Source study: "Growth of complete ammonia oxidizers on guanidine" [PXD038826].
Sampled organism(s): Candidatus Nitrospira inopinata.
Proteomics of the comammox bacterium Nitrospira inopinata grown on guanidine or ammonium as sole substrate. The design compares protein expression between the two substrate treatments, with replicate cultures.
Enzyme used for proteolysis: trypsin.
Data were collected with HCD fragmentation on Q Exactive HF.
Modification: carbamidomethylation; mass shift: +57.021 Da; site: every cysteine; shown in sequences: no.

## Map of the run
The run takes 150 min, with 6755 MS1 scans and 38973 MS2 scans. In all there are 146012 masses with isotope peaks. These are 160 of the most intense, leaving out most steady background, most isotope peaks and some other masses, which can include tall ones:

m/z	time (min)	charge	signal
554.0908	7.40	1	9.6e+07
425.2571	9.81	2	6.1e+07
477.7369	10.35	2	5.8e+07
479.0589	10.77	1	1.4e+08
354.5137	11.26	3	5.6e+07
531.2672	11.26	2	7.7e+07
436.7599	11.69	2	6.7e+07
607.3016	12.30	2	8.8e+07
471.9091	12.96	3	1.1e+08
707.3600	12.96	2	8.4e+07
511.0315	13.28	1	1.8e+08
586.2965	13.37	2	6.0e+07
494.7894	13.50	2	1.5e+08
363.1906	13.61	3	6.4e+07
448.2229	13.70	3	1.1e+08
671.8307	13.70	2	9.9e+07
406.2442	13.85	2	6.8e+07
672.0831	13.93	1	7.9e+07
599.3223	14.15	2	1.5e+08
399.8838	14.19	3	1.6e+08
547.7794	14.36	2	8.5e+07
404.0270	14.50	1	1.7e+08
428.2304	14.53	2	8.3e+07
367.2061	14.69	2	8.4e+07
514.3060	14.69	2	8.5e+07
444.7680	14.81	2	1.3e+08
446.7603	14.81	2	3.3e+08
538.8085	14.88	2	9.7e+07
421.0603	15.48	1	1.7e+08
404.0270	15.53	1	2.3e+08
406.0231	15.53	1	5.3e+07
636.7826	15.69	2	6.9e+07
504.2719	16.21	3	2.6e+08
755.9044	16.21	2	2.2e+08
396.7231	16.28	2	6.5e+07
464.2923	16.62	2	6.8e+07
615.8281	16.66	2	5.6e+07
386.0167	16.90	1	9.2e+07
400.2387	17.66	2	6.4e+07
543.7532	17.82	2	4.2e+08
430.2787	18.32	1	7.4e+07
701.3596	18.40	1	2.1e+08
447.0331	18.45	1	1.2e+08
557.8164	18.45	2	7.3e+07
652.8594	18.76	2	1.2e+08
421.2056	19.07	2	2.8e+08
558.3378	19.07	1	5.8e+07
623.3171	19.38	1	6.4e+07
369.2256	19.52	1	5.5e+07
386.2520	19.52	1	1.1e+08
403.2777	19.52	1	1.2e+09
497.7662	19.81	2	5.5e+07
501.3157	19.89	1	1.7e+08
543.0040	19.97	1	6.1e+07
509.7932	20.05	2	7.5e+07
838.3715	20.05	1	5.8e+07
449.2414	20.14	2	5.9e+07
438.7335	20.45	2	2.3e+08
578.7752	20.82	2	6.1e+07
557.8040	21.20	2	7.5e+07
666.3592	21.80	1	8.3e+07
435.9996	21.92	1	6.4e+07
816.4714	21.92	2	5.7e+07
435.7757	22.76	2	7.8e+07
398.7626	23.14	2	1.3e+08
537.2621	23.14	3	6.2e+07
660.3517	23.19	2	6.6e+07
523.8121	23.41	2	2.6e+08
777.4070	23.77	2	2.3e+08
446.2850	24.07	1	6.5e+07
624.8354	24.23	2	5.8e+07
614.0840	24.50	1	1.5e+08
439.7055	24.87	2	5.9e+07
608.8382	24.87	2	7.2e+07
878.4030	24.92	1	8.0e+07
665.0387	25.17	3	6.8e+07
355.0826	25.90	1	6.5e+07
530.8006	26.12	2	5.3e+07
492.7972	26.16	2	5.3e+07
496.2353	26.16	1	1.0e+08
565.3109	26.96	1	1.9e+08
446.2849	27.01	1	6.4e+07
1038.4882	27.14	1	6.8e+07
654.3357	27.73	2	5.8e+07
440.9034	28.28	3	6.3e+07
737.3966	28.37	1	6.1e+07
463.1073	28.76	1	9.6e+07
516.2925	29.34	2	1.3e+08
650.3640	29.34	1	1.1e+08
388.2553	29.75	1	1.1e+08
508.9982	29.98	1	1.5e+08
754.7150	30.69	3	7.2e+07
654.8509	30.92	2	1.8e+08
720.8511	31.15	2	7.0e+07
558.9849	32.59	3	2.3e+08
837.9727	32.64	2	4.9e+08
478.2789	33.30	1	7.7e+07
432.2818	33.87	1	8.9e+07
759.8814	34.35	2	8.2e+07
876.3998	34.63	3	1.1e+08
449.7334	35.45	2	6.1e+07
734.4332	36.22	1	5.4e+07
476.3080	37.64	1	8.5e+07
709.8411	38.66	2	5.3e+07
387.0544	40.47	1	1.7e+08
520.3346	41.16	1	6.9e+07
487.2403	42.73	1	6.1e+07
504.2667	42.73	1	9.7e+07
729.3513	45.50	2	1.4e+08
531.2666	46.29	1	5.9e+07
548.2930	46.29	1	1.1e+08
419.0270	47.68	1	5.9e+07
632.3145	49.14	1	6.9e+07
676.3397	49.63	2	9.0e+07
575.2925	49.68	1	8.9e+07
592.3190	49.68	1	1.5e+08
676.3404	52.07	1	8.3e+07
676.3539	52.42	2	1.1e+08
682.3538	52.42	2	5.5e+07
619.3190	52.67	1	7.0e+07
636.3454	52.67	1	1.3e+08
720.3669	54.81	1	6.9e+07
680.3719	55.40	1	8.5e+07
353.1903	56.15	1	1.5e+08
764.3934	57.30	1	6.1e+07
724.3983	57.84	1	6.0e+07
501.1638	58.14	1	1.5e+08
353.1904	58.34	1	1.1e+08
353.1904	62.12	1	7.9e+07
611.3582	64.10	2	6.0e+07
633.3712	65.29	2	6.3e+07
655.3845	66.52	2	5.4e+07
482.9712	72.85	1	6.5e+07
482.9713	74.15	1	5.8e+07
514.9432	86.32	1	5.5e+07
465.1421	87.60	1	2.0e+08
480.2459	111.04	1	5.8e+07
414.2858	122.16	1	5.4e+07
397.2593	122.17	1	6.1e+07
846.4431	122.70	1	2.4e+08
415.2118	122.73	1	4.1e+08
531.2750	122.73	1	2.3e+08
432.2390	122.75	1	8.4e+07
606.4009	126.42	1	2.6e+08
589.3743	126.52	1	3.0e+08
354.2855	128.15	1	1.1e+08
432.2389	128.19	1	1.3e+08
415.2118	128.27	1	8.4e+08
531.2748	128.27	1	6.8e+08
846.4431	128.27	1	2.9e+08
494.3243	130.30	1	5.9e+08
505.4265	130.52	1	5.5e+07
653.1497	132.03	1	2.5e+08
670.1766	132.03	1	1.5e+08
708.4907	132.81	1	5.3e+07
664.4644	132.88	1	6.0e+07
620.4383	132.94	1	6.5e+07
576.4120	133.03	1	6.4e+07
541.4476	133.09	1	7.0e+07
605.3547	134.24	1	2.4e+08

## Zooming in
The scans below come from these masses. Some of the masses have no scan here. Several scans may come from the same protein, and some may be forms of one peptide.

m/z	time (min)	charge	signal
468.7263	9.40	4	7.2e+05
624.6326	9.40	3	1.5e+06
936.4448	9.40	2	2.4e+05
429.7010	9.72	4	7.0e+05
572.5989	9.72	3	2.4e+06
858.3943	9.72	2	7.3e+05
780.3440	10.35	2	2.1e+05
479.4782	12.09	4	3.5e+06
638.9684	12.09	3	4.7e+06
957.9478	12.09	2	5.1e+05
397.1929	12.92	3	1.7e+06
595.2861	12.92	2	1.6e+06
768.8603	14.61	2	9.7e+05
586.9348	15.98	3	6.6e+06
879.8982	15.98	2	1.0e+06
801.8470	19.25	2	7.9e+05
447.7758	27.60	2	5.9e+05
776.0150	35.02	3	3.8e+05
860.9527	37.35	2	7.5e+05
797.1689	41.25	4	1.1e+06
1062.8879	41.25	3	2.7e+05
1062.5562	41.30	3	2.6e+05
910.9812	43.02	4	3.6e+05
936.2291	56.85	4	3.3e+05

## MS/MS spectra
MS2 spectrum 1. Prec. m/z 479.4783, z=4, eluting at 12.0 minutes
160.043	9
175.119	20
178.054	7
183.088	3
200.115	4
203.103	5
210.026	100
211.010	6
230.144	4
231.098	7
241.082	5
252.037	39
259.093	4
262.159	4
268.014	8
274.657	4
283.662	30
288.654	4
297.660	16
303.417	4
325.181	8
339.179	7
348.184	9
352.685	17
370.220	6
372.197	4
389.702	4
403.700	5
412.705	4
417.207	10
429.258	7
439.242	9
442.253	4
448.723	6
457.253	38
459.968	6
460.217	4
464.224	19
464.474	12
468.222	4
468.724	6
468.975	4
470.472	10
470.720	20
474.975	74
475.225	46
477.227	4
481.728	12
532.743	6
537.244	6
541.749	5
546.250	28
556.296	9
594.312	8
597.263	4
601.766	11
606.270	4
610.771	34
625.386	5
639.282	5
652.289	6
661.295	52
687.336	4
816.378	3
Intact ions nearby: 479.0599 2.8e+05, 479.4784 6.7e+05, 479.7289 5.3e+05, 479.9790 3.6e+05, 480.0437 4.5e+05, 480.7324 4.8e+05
Match: (carb)-RVASHTEEEEMNQRR
Confidence: 0.85
Competing matches: nothing close
Peak labels:
175.12: y_1
200.12: b_1
203.10: TE-CO internal
230.14: y_3^2
231.10: TE internal
241.08: EE-H2O internal
259.09: EE internal
288.65: b_5-H2O^2
297.66: b_5^2
339.18: b_6-H2O^2
348.18: b_6^2
352.69: y_5^2
370.22: b_3
403.70: b_7-H2O^2
412.71: b_7^2
417.21: y_6^2
429.26: a_4
439.24: b_4-H2O
442.25: y_3-NH3
457.25: b_4
468.22: b_8-H2O^2
474.98: prec-H2O^4
475.23: prec-NH3^4
477.23: b_8^2
481.73: y_7^2
532.74: b_9-H2O^2
537.24: y_8-H2O^2
541.75: b_9^2
546.25: y_8^2
556.30: y_4-NH3
594.31: b_5
597.26: b_10-H2O^2
601.77: y_9-H2O^2
606.27: b_10^2
610.77: y_9^2
652.29: y_10-H2O^2
661.30: y_10^2
687.34: y_5-NH3
816.38: y_6-NH3

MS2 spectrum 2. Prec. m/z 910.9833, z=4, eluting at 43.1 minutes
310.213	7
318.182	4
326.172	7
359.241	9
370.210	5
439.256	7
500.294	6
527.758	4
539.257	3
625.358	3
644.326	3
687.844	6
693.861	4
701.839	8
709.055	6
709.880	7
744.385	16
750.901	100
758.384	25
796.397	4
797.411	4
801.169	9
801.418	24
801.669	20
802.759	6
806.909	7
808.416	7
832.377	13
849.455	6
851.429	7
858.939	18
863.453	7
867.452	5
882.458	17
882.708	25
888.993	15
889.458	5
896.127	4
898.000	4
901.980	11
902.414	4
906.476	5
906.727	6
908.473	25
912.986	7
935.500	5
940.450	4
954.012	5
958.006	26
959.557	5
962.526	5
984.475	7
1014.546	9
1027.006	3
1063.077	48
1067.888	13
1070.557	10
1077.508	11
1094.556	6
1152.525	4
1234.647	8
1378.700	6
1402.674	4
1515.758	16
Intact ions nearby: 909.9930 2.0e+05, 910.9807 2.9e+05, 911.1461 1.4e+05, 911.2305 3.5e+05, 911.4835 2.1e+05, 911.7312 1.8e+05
Match: IPIDPAIREGGDSGHPIVVTDPTSPQAAAFRDIAR selected as M+1
Confidence: 0.90
Competing matches: nothing close
Peak labels:
310.21: PIV internal
326.17: PID internal
359.24: y_3
439.26: b_4
625.36: PIVVTD internal
693.86: y_13-NH3^2
709.06: y_20^3
750.90: y_14^2
758.38: b_15^2
802.76: y_23^3
806.91: b_16^2
808.42: y_15^2
858.94: y_16^2
863.45: b_17^2
882.46: y_34^4
882.71: y_34^4+i
906.48: prec-NH3^4
906.73: prec-NH3^4+i
908.47: y_17^2
912.99: b_18^2
954.01: b_19-NH3^2
958.01: y_18^2
962.53: b_19^2
1014.55: y_19^2
1063.08: y_20^2
1067.89: y_31^3
1070.56: b_21^2
1094.56: b_32^3
1234.65: b_12
1378.70: b_14
1515.76: b_15

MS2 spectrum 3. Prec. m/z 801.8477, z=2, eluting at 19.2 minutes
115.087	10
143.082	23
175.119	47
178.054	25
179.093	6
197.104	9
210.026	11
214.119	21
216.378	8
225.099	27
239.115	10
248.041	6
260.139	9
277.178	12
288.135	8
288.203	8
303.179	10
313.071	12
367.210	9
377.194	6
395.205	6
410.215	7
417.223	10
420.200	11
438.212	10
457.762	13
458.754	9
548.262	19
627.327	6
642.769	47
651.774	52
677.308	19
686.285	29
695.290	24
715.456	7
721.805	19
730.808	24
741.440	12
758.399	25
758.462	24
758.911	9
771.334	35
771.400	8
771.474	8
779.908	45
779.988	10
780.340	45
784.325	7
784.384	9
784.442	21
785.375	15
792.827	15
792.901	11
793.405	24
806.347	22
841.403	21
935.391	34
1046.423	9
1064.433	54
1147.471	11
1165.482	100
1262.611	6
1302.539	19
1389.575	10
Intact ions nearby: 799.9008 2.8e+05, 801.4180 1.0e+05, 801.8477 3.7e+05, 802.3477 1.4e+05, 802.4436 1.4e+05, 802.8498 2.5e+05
Match: (carb)-VASHTEEEEMNQR
Confidence: 0.90
Competing matches: nothing close
Peak labels:
115.09: a_1
143.08: b_1
175.12: y_1
197.10: SH-CO internal
214.12: b_2
225.10: SH internal
239.12: HT internal
303.18: y_2
410.22: a_4
417.22: y_3
420.20: b_4-H2O
438.21: b_4
548.26: y_4
642.77: y_10-H2O^2
651.77: y_10^2
677.31: y_5
686.29: y_11-H2O^2
695.29: y_11^2
721.81: y_12-H2O^2
730.81: y_12^2
806.35: y_6
935.39: y_7
1046.42: y_8-H2O
1064.43: y_8
1147.47: y_9-H2O
1165.48: y_9
1302.54: y_10
1389.58: y_11

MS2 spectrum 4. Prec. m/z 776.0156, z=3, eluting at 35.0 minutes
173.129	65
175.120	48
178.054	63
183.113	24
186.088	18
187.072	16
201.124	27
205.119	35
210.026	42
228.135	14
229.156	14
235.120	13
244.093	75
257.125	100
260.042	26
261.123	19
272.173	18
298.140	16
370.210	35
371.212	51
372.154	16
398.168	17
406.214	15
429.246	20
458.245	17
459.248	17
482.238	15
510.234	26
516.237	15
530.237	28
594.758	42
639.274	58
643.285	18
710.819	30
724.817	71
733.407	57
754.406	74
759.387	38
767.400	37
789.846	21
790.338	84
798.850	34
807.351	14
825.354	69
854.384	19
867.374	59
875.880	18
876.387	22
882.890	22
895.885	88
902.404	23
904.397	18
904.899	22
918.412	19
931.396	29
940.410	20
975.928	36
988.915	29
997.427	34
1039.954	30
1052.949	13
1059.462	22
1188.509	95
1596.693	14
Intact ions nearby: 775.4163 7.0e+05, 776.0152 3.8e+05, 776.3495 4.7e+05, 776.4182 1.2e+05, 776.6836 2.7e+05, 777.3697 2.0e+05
Match: unassigned

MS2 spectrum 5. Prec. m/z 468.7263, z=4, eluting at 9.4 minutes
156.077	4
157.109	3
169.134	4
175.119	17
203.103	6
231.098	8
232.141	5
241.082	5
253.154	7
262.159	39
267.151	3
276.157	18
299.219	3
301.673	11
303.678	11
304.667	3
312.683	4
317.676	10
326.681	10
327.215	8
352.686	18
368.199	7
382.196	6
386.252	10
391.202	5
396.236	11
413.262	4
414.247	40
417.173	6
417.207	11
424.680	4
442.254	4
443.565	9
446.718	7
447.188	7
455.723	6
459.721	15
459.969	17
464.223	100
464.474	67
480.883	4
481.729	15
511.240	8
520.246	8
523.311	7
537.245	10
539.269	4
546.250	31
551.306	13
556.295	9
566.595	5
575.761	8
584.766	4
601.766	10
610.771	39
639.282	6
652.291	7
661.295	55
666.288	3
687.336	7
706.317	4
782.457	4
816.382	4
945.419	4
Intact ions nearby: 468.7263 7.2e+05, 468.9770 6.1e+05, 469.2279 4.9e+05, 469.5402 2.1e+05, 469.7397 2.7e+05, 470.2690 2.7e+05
Against scan 1, the neutral mass is about 43.01 Da lighter. Shared peaks include scan 1's y_1, y_5^2, y_6^2, y_7^2, y_8^2, y_9^2 and y_10^2. Shifted by that mass, divided by the ion's charge: scan 1's b_3 to 327.22, b_4 to 414.25, b_5 to 551.31, b_5^2 to 276.16, b_6^2 to 326.68.
Match: RVASHTEEEEMNQRR
Confidence: 0.99
Competing matches: nothing close
Peak labels:
157.11: y_1-H2O
175.12: y_1
203.10: TE-CO internal
231.10: TE internal
267.15: b_5-H2O^2
276.16: b_5^2
299.22: a_3
317.68: b_6-H2O^2
326.68: b_6^2
327.22: b_3
352.69: y_5^2
382.20: b_7-H2O^2
386.25: a_4
391.20: b_7^2
396.24: b_4-H2O
414.25: b_4
417.21: y_6^2
442.25: y_3-NH3
446.72: b_8-H2O^2
455.72: b_8^2
464.22: prec-H2O^4
464.47: prec-NH3^4
481.73: y_7^2
511.24: b_9-H2O^2
520.25: b_9^2
523.31: a_5
537.25: y_8-H2O^2
546.25: y_8^2
551.31: b_5
556.30: y_4-NH3
566.60: b_14^3
575.76: b_10-H2O^2
584.77: b_10^2
601.77: y_9-H2O^2
610.77: y_9^2
652.29: y_10-H2O^2
661.30: y_10^2
687.34: y_5-NH3
816.38: y_6-NH3
945.42: y_7-NH3

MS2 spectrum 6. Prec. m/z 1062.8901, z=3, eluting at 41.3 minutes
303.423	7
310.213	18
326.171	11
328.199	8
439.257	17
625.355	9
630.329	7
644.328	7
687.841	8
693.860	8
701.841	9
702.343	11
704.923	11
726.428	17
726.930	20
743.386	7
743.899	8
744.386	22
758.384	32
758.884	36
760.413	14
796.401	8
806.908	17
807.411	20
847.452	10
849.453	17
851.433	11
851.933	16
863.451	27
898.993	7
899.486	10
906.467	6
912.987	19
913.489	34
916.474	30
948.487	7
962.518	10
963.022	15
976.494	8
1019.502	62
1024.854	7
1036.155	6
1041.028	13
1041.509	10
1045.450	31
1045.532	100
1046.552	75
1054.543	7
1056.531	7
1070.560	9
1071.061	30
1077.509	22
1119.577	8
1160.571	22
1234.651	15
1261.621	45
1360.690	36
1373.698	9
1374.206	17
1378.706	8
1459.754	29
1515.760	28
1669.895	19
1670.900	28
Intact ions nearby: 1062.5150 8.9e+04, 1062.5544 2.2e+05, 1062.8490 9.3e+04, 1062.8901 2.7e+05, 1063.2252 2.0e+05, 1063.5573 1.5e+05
Match: IPIDPAIREGGDSGHPIVVTDPTSPQAAAFR selected as M+2
Confidence: 0.90
Competing matches: nothing close
Peak labels:
310.21: PIV internal
326.17: PID internal
439.26: b_4
625.36: PIVVTD internal
743.39: y_7-NH3
744.39: y_7-NH3+i
758.38: b_15^2
758.88: b_15^2+i
760.41: y_7
806.91: b_16^2
807.41: b_16^2+i
847.45: y_8
863.45: b_17^2
912.99: b_18^2
913.49: b_18^2+i
948.49: y_9
962.52: b_19^2
963.02: b_19^2+i
1070.56: b_21^2
1071.06: b_21^2+i
1160.57: y_11
1234.65: b_12
1261.62: y_12
1360.69: y_13
1373.70: y_27^2
1374.21: y_27^2+i
1378.71: b_14
1459.75: y_14
1515.76: b_15
1669.90: y_16
1670.90: y_16+i

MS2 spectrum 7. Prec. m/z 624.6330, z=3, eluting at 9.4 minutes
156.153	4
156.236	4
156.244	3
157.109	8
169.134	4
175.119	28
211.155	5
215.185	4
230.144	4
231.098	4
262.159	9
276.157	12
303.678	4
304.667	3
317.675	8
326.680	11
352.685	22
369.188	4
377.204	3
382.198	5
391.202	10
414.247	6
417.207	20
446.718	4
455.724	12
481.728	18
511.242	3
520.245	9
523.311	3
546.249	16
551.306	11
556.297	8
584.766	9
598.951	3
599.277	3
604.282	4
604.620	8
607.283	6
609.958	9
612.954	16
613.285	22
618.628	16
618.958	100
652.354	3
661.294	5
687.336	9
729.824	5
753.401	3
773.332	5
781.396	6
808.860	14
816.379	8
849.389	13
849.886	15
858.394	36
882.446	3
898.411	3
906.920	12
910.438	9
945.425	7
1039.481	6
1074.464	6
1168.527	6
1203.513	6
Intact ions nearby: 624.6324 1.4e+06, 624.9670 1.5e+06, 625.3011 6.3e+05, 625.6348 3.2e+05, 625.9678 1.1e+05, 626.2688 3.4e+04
The same neutral mass as scan 5, in a different charge state and at about the same time. The peaks in common include scan 5's b_9^2, b_10^2, y_1, y_5^2, y_6^2, y_7^2, y_8^2 and y_10^2.
Match: RVASHTEEEEMNQRR
Confidence: 0.99
Competing matches: nothing close
Peak labels:
157.11: y_1-H2O
175.12: y_1
230.14: y_3^2
231.10: TE internal
276.16: b_5^2
317.68: b_6-H2O^2
326.68: b_6^2
352.69: y_5^2
382.20: b_7-H2O^2
391.20: b_7^2
414.25: b_4
417.21: y_6^2
446.72: b_8-H2O^2
455.72: b_8^2
481.73: y_7^2
511.24: b_9-H2O^2
520.25: b_9^2
523.31: a_5
546.25: y_8^2
551.31: b_5
556.30: y_4-NH3
584.77: b_10^2
618.63: prec-H2O^3
618.96: prec-NH3^3
652.35: b_6
661.29: y_10^2
687.34: y_5-NH3
729.82: y_11^2
753.40: a_7
781.40: b_7
808.86: y_13^2
816.38: y_6-NH3
849.39: b_14^2
849.89: y_14-NH3^2
858.39: y_14^2
882.45: a_8
910.44: b_8
945.43: y_7-NH3
1039.48: b_9
1074.46: y_8-NH3
1168.53: b_10
1203.51: y_9-NH3

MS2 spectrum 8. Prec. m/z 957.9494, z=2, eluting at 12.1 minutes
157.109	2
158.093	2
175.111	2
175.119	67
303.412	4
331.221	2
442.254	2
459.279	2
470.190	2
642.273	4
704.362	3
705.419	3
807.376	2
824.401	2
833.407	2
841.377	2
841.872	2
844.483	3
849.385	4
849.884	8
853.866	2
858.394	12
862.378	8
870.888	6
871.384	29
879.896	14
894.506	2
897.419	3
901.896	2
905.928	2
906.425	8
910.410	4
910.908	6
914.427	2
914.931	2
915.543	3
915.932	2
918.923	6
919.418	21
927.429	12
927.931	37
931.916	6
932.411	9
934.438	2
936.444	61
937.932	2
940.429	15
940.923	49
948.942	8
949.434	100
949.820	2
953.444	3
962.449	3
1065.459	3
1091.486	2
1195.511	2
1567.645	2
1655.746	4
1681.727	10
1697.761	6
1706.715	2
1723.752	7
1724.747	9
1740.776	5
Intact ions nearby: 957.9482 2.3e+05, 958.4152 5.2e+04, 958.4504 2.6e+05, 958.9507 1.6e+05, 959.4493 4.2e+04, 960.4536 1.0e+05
Relative to scan 7, this peptide measures about 43.01 Da heavier. Recurring here: that scan's y_1 and y_14^2. Shifted by that mass, divided by the ion's charge: that scan's b_7 to 824.40, b_8 to 953.44, b_14^2 to 870.89.
Match: (carb)-RVASHTEEEEMNQRR
Confidence: 0.75
Competing matches: nothing close
Peak labels:
157.11: y_1-H2O
158.09: y_1-NH3
175.12: y_1
331.22: y_2
442.25: y_3-NH3
459.28: y_3
704.36: y_5
807.38: b_7-NH3
824.40: b_7
833.41: y_6
849.39: y_14-H2O^2
849.88: y_14-NH3^2
858.39: y_14^2
862.38: b_14-NH3^2
870.89: b_14^2
948.94: prec-H2O^2
949.43: prec-NH3^2
953.44: b_8
962.45: y_7
1065.46: b_9-NH3
1091.49: y_8
1567.65: b_13-NH3
1697.76: y_14-H2O
1723.75: b_14-NH3
1724.75: b_14-NH3+i
1740.78: b_14

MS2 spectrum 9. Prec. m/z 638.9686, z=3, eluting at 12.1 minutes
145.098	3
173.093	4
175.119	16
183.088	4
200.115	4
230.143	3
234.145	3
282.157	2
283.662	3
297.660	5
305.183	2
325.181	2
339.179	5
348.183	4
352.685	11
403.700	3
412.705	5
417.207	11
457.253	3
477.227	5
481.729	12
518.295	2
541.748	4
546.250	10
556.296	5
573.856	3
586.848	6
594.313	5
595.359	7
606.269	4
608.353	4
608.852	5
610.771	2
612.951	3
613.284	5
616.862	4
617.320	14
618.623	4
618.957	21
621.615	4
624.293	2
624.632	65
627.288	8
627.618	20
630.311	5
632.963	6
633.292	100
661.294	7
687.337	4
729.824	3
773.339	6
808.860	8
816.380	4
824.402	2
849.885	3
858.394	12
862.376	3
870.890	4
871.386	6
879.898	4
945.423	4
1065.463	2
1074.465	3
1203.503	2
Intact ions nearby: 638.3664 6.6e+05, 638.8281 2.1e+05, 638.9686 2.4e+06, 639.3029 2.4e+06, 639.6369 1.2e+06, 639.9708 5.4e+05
Same neutral mass as scan 1, at another charge and at about the same time. Recurring here: scan 1's y_1, y_3^2, y_5^2, y_6^2, y_7^2, y_8^2, y_9^2 and y_10^2.
Match: (carb)-RVASHTEEEEMNQRR
Confidence: 0.85
Competing matches: nothing close
Peak labels:
175.12: y_1
200.12: b_1
230.14: y_3^2
282.16: b_2-NH3
297.66: b_5^2
339.18: b_6-H2O^2
348.18: b_6^2
352.69: y_5^2
403.70: b_7-H2O^2
412.71: b_7^2
417.21: y_6^2
457.25: b_4
477.23: b_8^2
481.73: y_7^2
541.75: b_9^2
546.25: y_8^2
556.30: y_4-NH3
594.31: b_5
606.27: b_10^2
610.77: y_9^2
632.96: prec-H2O^3
633.29: prec-NH3^3
661.29: y_10^2
687.34: y_5-NH3
729.82: y_11^2
773.34: y_12^2
808.86: y_13^2
816.38: y_6-NH3
824.40: b_7
849.89: y_14-NH3^2
858.39: y_14^2
862.38: b_14-NH3^2
870.89: b_14^2
871.39: b_14^2+i
945.42: y_7-NH3
1065.46: b_9-NH3
1074.47: y_8-NH3
1203.50: y_9-NH3

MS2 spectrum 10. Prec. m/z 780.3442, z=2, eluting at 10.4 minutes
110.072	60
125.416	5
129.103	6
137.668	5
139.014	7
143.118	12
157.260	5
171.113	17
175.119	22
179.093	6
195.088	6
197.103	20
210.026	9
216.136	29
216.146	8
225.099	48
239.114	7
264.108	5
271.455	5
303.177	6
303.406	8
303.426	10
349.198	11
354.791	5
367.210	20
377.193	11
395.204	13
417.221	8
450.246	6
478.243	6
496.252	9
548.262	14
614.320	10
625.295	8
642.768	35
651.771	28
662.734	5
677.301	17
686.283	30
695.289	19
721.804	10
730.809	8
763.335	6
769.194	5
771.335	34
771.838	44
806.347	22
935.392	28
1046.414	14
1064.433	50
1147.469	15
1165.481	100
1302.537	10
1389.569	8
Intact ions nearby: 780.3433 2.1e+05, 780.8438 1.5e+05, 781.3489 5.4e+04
Against scan 3, this peptide measures about 43.01 Da lighter. Shared peaks include scan 3's y_7, y_8, y_9, y_10, y_10^2, y_11, y_11^2 and y_12^2. Shifted by that mass: that scan's b_2 to 171.11, b_4 to 395.20.
Match: VASHTEEEEMNQR
Confidence: 0.99
Competing matches: nothing close
Peak labels:
110.07: imm(H)
143.12: a_2
171.11: b_2
175.12: y_1
197.10: SH-CO internal
225.10: SH internal
239.11: HT internal
303.18: y_2
367.21: a_4
377.19: b_4-H2O
395.20: b_4
417.22: y_3
478.24: b_5-H2O
496.25: b_5
548.26: y_4
625.30: b_6
642.77: y_10-H2O^2
651.77: y_10^2
677.30: y_5
686.28: y_11-H2O^2
695.29: y_11^2
721.80: y_12-H2O^2
730.81: y_12^2
771.34: prec-H2O^2
771.84: prec-H2O^2+i
806.35: y_6
935.39: y_7
1046.41: y_8-H2O
1064.43: y_8
1147.47: y_9-H2O
1165.48: y_9
1302.54: y_10
1389.57: y_11

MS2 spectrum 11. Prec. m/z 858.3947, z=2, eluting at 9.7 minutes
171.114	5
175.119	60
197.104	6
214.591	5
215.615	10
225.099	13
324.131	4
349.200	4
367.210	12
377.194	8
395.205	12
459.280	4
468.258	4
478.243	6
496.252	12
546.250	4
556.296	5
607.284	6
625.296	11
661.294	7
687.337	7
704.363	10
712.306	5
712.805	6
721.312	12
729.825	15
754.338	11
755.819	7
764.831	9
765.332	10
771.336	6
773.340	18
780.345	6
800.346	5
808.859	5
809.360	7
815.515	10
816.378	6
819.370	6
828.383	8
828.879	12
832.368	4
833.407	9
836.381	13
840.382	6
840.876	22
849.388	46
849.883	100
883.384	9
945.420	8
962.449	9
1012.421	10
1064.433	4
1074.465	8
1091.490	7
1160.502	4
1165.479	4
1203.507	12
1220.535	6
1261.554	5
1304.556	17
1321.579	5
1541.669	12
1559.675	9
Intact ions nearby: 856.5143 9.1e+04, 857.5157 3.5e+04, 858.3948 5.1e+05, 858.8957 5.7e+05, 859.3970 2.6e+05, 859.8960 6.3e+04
Compared with scan 10, the neutral mass is about 156.10 Da heavier. Shared peaks include that scan's b_2, b_4, b_5, b_6 and y_1. Shifted by that mass: that scan's y_2 to 459.28 (y_3 here), y_4 to 704.36 (y_5 here), y_5 to 833.41 (y_6 here), y_6 to 962.45 (y_7 here), y_7 to 1091.49 (y_8 here).
Match: VASHTEEEEMNQRR
Confidence: 0.99
Competing matches: nothing close
Peak labels:
171.11: b_2
175.12: y_1
197.10: SH-CO internal
225.10: SH internal
367.21: a_4
377.19: b_4-H2O
395.21: b_4
459.28: y_3
468.26: a_5
478.24: b_5-H2O
496.25: b_5
546.25: y_8^2
556.30: y_4-NH3
607.28: b_6-H2O
625.30: b_6
661.29: y_10^2
687.34: y_5-NH3
704.36: y_5
721.31: y_11-NH3^2
729.83: y_11^2
754.34: b_7
764.83: y_12-NH3^2
765.33: y_12-NH3^2+i
771.34: b_13^2
773.34: y_12^2
800.35: y_13-NH3^2
808.86: y_13^2
809.36: y_13^2+i
816.38: y_6-NH3
833.41: y_6
849.39: prec-H2O^2
849.88: prec-NH3^2
883.38: b_8
945.42: y_7-NH3
962.45: y_7
1012.42: b_9
1074.47: y_8-NH3
1091.49: y_8
1203.51: y_9-NH3
1220.54: y_9
1304.56: y_10-NH3
1321.58: y_10
1541.67: b_13

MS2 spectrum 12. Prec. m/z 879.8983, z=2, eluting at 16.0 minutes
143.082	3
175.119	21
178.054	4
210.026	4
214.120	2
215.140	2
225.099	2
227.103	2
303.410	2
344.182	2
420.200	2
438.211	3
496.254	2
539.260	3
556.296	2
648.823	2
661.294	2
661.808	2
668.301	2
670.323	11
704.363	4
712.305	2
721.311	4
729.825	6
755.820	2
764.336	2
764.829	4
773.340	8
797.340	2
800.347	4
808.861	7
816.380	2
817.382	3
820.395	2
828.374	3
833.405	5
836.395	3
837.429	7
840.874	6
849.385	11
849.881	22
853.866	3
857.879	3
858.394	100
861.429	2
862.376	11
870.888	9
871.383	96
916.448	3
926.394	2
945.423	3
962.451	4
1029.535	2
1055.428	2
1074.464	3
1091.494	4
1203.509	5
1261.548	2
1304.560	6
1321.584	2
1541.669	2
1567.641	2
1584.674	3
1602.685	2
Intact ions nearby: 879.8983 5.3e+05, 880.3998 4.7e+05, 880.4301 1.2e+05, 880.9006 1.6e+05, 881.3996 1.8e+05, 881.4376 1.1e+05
Relative to scan 11, the neutral mass is about 43.01 Da heavier. Shared peaks include that scan's y_6, y_7, y_8, y_10, y_10^2, y_11^2, y_12^2 and y_13^2. Shifted by that mass: that scan's b_2 to 214.12, b_4 to 438.21, b_5 to 539.26, b_6 to 668.30, b_7 to 797.34.
Match: (carb)-VASHTEEEEMNQRR
Confidence: 0.85
Competing matches: nothing close
Peak labels:
143.08: b_1
175.12: y_1
214.12: b_2
225.10: SH internal
420.20: b_4-H2O
438.21: b_4
539.26: b_5
556.30: y_4-NH3
661.29: y_10^2
668.30: b_6
704.36: y_5
721.31: y_11-NH3^2
729.83: y_11^2
764.34: y_12-H2O^2
764.83: y_12-NH3^2
773.34: y_12^2
797.34: b_7
800.35: y_13-NH3^2
808.86: y_13^2
816.38: y_6-NH3
833.41: y_6
870.89: prec-H2O^2
871.38: prec-NH3^2
926.39: b_8
945.42: y_7-NH3
962.45: y_7
1055.43: b_9
1074.46: y_8-NH3
1091.49: y_8
1203.51: y_9-NH3
1304.56: y_10-NH3
1321.58: y_10
1567.64: b_13-NH3
1584.67: b_13

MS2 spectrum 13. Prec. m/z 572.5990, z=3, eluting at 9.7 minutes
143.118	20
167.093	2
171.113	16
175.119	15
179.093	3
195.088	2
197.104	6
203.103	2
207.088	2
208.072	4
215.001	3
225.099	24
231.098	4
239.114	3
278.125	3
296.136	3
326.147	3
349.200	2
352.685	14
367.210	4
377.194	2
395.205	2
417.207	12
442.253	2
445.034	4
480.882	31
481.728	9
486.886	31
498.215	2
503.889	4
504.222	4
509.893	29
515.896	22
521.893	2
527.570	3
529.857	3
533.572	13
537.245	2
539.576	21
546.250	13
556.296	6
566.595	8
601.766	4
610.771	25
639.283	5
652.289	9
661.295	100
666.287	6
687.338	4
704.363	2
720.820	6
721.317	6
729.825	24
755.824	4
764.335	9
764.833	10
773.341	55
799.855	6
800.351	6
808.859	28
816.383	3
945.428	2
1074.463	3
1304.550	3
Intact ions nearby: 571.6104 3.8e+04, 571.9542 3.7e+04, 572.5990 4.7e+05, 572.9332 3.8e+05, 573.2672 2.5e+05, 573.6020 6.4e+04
Same neutral mass as scan 11, in a different charge state and at about the same time. Recurring here: scan 11's b_4, y_1, y_5, y_8^2, y_10^2, y_11^2, y_12^2 and y_13^2.
Match: VASHTEEEEMNQRR
Confidence: 0.99
Competing matches: nothing close
Peak labels:
143.12: a_2
171.11: b_2
175.12: y_1
197.10: SH-CO internal
203.10: TE-CO internal
207.09: SH-H2O internal
225.10: SH internal
231.10: TE internal
239.11: HT internal
278.13: ASH-H2O internal
296.14: ASH internal
326.15: SHT internal
352.69: y_5^2
367.21: a_4
377.19: b_4-H2O
395.21: b_4
417.21: y_6^2
442.25: y_3-NH3
481.73: y_7^2
486.89: y_11^3
515.90: y_12^3
537.25: y_8-H2O^2
539.58: y_13^3
546.25: y_8^2
556.30: y_4-NH3
566.60: prec-H2O^3
601.77: y_9-H2O^2
610.77: y_9^2
652.29: y_10-H2O^2
661.30: y_10^2
687.34: y_5-NH3
704.36: y_5
720.82: y_11-H2O^2
721.32: y_11-NH3^2
729.83: y_11^2
764.34: y_12-H2O^2
764.83: y_12-NH3^2
773.34: y_12^2
799.86: y_13-H2O^2
800.35: y_13-NH3^2
808.86: y_13^2
816.38: y_6-NH3
945.43: y_7-NH3
1074.46: y_8-NH3
1304.55: y_10-NH3

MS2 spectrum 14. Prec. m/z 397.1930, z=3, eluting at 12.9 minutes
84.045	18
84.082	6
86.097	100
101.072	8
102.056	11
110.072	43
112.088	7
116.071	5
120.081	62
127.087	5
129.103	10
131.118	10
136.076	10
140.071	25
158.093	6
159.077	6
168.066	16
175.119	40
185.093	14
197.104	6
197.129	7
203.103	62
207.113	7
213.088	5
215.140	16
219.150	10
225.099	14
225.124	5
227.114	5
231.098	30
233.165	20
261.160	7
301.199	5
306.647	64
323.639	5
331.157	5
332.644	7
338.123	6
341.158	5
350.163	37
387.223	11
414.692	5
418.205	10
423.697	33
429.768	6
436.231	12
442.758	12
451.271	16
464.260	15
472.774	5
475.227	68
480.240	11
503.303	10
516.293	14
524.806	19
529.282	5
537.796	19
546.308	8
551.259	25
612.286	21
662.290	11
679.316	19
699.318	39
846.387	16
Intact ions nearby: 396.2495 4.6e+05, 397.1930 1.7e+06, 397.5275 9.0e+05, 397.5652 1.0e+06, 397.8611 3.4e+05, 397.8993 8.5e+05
Match: TEIFSHGGGER
Confidence: 0.99
Competing matches: nothing close
Peak labels:
84.05: imm(E-H2O)
86.10: imm(L/I)
102.06: imm(E)
110.07: imm(H)
112.09: imm(R-NH3)
120.08: imm(F)
158.09: y_1-NH3
175.12: y_1
197.10: SH-CO internal
203.10: a_2
213.09: b_2-H2O
225.10: SH internal
231.10: b_2
233.17: IF-CO internal
261.16: IF internal
306.65: y_6^2
341.16: y_7-H2O^2
350.16: y_7^2
414.69: y_8-H2O^2
418.21: y_4
423.70: y_8^2
475.23: y_5
480.24: y_9^2
612.29: y_6
699.32: y_7
846.39: y_8

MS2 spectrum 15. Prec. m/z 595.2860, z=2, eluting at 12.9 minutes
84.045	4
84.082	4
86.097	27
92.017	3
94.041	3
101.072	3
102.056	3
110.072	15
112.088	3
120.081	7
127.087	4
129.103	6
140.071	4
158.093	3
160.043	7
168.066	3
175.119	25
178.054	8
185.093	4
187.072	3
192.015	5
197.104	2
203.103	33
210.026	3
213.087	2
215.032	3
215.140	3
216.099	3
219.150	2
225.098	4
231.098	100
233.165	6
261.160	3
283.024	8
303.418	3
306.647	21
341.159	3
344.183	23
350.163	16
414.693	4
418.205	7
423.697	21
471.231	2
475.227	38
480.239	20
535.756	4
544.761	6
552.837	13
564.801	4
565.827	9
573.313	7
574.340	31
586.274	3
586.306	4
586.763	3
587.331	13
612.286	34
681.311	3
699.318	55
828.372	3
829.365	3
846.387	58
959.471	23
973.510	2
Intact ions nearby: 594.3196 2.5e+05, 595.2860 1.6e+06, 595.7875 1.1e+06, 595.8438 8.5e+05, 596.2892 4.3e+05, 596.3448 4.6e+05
Same neutral mass as scan 14, at another charge and at about the same time. Shared peaks include that scan's y_5, y_6, y_6^2, y_7, y_7^2, y_8, y_8^2 and y_9^2.
Match: TEIFSHGGGER
Confidence: 0.99
Competing matches: nothing close
Peak labels:
84.05: imm(E-H2O)
86.10: imm(L/I)
102.06: imm(E)
110.07: imm(H)
112.09: imm(R-NH3)
120.08: imm(F)
158.09: y_1-NH3
175.12: y_1
187.07: GE internal
197.10: SH-CO internal
203.10: a_2
213.09: b_2-H2O
225.10: SH internal
231.10: b_2
233.17: IF-CO internal
261.16: IF internal
306.65: y_6^2
341.16: y_7-H2O^2
344.18: b_3
350.16: y_7^2
414.69: y_8-H2O^2
418.21: y_4
423.70: y_8^2
471.23: y_9-H2O^2
475.23: y_5
480.24: y_9^2
535.76: y_10-H2O^2
544.76: y_10^2
586.27: prec-H2O^2
612.29: y_6
681.31: y_7-H2O
699.32: y_7
828.37: y_8-H2O
829.37: y_8-NH3
846.39: y_8
959.47: y_9

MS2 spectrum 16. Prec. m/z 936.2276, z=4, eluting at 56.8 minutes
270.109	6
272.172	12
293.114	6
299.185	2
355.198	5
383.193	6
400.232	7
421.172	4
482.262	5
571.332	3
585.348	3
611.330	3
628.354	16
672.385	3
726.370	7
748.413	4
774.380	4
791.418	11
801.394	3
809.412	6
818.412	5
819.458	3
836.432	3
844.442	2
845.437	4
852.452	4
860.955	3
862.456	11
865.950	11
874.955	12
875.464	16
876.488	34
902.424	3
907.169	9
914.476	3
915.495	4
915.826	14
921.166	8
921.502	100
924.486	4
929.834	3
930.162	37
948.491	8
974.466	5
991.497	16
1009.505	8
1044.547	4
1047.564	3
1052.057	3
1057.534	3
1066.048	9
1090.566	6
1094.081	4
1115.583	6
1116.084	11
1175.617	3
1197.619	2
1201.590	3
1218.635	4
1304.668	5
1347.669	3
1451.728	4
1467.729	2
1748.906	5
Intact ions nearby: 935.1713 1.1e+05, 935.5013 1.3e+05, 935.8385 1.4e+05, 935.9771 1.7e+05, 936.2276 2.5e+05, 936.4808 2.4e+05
Match: not identified

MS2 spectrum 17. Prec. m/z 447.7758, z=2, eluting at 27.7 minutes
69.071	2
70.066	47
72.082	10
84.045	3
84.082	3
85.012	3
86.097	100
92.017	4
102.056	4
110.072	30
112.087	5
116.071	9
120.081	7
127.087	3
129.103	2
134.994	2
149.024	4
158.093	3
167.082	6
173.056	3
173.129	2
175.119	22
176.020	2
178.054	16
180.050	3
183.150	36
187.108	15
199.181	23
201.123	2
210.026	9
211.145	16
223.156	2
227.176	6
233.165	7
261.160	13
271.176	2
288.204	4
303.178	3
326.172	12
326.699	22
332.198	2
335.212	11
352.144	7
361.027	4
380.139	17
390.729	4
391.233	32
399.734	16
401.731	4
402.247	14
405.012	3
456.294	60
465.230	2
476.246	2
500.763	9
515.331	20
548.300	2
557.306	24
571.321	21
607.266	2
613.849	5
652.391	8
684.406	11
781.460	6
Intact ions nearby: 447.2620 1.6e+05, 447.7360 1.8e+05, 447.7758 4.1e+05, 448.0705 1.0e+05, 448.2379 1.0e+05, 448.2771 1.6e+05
Match: IPIDPAIR
Confidence: 0.99
Competing matches: nothing close
Peak labels:
70.07: imm(P)
86.10: imm(L/I)
112.09: imm(R-NH3)
158.09: y_1-NH3
175.12: y_1
183.15: a_2
211.15: b_2
271.18: y_2-NH3
288.20: y_2
326.17: PID internal
391.23: y_7^2
456.29: y_4
571.32: y_5
684.41: y_6
781.46: y_7

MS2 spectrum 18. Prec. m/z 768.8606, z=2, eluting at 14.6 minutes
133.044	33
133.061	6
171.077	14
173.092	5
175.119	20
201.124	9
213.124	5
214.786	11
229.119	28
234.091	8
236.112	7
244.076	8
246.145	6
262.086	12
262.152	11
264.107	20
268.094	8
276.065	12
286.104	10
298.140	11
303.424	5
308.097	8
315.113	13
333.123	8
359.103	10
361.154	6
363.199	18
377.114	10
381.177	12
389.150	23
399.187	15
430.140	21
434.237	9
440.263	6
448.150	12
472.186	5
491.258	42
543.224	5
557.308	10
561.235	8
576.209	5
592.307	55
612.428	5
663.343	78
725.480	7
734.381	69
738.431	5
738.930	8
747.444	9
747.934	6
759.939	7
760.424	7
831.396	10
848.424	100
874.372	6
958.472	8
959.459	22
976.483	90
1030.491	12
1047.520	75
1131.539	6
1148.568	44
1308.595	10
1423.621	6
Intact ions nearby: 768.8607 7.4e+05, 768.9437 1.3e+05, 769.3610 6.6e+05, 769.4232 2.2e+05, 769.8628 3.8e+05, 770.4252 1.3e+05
Match: IDCTAQNAATGATSR
Confidence: 0.99
Competing matches: nothing close
Peak labels:
133.04: imm(C(cam))
173.09: TA internal
175.12: y_1
201.12: a_2
229.12: b_2
234.09: CT-CO internal
244.08: CT-H2O internal
262.09: CT internal
262.15: y_2
276.07: DC internal
315.11: CTA-H2O internal
333.12: CTA internal
359.10: DCT-H2O internal
361.15: a_3
363.20: y_3
377.11: DCT internal
389.15: b_3
434.24: y_4
448.15: DCTA internal
472.19: b_4-H2O
491.26: y_5
543.22: b_5-H2O
561.24: b_5
592.31: y_6
663.34: y_7
734.38: y_8
831.40: y_9-NH3
848.42: y_9
874.37: b_8
958.47: y_10-H2O
959.46: y_10-NH3
976.48: y_10
1030.49: y_11-NH3
1047.52: y_11
1131.54: y_12-NH3
1148.57: y_12
1308.60: y_13
1423.62: y_14

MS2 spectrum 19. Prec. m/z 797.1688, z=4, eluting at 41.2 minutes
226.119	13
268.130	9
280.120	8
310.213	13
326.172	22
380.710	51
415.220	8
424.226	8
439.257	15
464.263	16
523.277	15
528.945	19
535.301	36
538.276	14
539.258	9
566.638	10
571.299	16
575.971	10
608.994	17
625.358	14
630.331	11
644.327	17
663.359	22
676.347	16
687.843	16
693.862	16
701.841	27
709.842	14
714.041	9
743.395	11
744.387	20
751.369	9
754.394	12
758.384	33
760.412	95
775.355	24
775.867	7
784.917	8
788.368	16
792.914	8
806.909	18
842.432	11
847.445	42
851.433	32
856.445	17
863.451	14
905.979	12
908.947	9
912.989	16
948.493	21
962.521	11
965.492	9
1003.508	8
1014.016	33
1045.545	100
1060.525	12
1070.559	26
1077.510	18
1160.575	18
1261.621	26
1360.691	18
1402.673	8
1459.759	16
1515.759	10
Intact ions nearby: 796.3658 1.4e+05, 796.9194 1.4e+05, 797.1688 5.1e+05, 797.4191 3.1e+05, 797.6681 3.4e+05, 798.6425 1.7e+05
Match: IPIDPAIREGGDSGHPIVVTDPTSPQAAAFR selected as M+1
Confidence: 0.90
Competing matches: nothing close
Peak labels:
226.12: PQ internal
310.21: PIV internal
326.17: PID internal
380.71: y_7^2
415.22: y_8-H2O^2
424.23: y_8^2
439.26: b_4
464.26: y_4
523.28: y_10^2
535.30: y_5
538.28: b_16^3
575.97: b_17^3
608.99: b_18^3
625.36: PIVVTD internal
663.36: y_6
714.04: b_21^3
744.39: y_29^4
758.38: b_15^2
760.41: y_7
806.91: b_16^2
847.45: y_8
863.45: b_17^2
912.99: b_18^2
948.49: y_9
962.52: b_19^2
1045.55: y_10
1070.56: b_21^2
1160.58: y_11
1261.62: y_12
1360.69: y_13
1459.76: y_14
1515.76: b_15

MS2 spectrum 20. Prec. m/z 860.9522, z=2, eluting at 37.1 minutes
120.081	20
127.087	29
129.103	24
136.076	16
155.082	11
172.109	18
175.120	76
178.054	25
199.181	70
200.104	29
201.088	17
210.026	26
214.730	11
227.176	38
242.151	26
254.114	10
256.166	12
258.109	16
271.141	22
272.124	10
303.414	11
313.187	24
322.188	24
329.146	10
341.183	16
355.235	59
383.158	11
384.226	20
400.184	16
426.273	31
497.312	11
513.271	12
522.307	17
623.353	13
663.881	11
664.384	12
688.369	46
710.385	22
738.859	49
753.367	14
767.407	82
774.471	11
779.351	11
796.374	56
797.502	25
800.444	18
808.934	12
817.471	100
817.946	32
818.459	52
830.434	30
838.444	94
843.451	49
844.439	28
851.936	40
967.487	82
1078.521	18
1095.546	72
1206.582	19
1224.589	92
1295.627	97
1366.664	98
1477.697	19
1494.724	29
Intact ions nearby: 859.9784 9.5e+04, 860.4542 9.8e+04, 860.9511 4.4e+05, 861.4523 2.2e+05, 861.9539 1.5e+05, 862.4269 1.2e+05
Match: IIQAAEQEAGSTSLFR
Confidence: 0.99
Competing matches: nothing close
Peak labels:
120.08: imm(F)
172.11: QA-CO internal
175.12: y_1
199.18: a_2
200.10: QA internal
201.09: AE internal
227.18: b_2
242.15: IQ internal
254.11: AAE-H2O internal
258.11: EQ internal
271.14: QAA internal
272.12: AAE internal
313.19: IQA internal
322.19: y_2
329.15: AEQ internal
355.24: b_3
384.23: IQAA internal
400.18: QAAE internal
426.27: b_4
497.31: b_5
522.31: y_4
623.35: y_5
710.39: y_6
738.86: y_14-H2O^2
767.41: y_7
838.44: y_8
851.94: prec-H2O^2
967.49: y_9
1078.52: y_10-NH3
1095.55: y_10
1206.58: y_11-H2O
1224.59: y_11
1295.63: y_12
1366.66: y_13
1477.70: y_14-NH3
1494.72: y_14

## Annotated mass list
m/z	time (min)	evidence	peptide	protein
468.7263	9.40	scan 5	RVASHTEEEEMNQRR	Uncharacterized protein (A0A0S4KXE3)
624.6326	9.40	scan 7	RVASHTEEEEMNQRR	Uncharacterized protein (A0A0S4KXE3)
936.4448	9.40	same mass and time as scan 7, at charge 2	RVASHTEEEEMNQRR	Uncharacterized protein (A0A0S4KXE3)
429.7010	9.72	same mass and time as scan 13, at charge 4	VASHTEEEEMNQRR	Uncharacterized protein (A0A0S4KXE3)
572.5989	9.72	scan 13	VASHTEEEEMNQRR	Uncharacterized protein (A0A0S4KXE3)
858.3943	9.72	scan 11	VASHTEEEEMNQRR	Uncharacterized protein (A0A0S4KXE3)
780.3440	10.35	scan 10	VASHTEEEEMNQR	Uncharacterized protein (A0A0S4KXE3)
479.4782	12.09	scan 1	(carb)-RVASHTEEEEMNQRR	Uncharacterized protein (A0A0S4KXE3)
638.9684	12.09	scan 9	(carb)-RVASHTEEEEMNQRR	Uncharacterized protein (A0A0S4KXE3)
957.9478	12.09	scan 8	(carb)-RVASHTEEEEMNQRR (uncertain)	Uncharacterized protein (A0A0S4KXE3), if the peptide is right
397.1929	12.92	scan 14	TEIFSHGGGER	mrp
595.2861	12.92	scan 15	TEIFSHGGGER	mrp
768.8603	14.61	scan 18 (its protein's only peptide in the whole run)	IDCTAQNAATGATSR	Putative Type IV pilus assembly protein PilX (A0A0S4KNT9) (rests on one peptide)
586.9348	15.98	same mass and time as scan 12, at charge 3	(carb)-VASHTEEEEMNQRR	Uncharacterized protein (A0A0S4KXE3)
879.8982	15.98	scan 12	(carb)-VASHTEEEEMNQRR	Uncharacterized protein (A0A0S4KXE3)
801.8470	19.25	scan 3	(carb)-VASHTEEEEMNQR	Uncharacterized protein (A0A0S4KXE3)
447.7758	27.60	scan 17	IPIDPAIR	mrp
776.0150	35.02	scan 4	not assigned	-
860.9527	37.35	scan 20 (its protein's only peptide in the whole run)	IIQAAEQEAGSTSLFR	pykA (rests on one peptide)
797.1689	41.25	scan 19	IPIDPAIREGGDSGHPIVVTDPTSPQAAAFR selected as M+1	mrp
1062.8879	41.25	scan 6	IPIDPAIREGGDSGHPIVVTDPTSPQAAAFR selected as M+2	mrp
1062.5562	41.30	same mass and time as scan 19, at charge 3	IPIDPAIREGGDSGHPIVVTDPTSPQAAAFR selected as M+1	mrp
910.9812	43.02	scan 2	IPIDPAIREGGDSGHPIVVTDPTSPQAAAFRDIAR selected as M+1	mrp
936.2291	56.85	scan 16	not assigned	-

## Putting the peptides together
- Scans 1, 3, 5, 7, 9, 10, 11, 12 and 13: 3 peptides of Uncharacterized protein (NITINOP_3025, A0A0S4KXE3, Candidatus Nitrospira). These scans cover residues 4-18 of its 120 residues. Scan 8 may belong here too.
- Scans 2, 6, 14, 15, 17 and 19: 4 peptides of Iron-sulfur cluster carrier protein (mrp, A0A0S4KV61, Candidatus Nitrospira). These scans cover residues 204-214 and 227-261 of its 291 residues.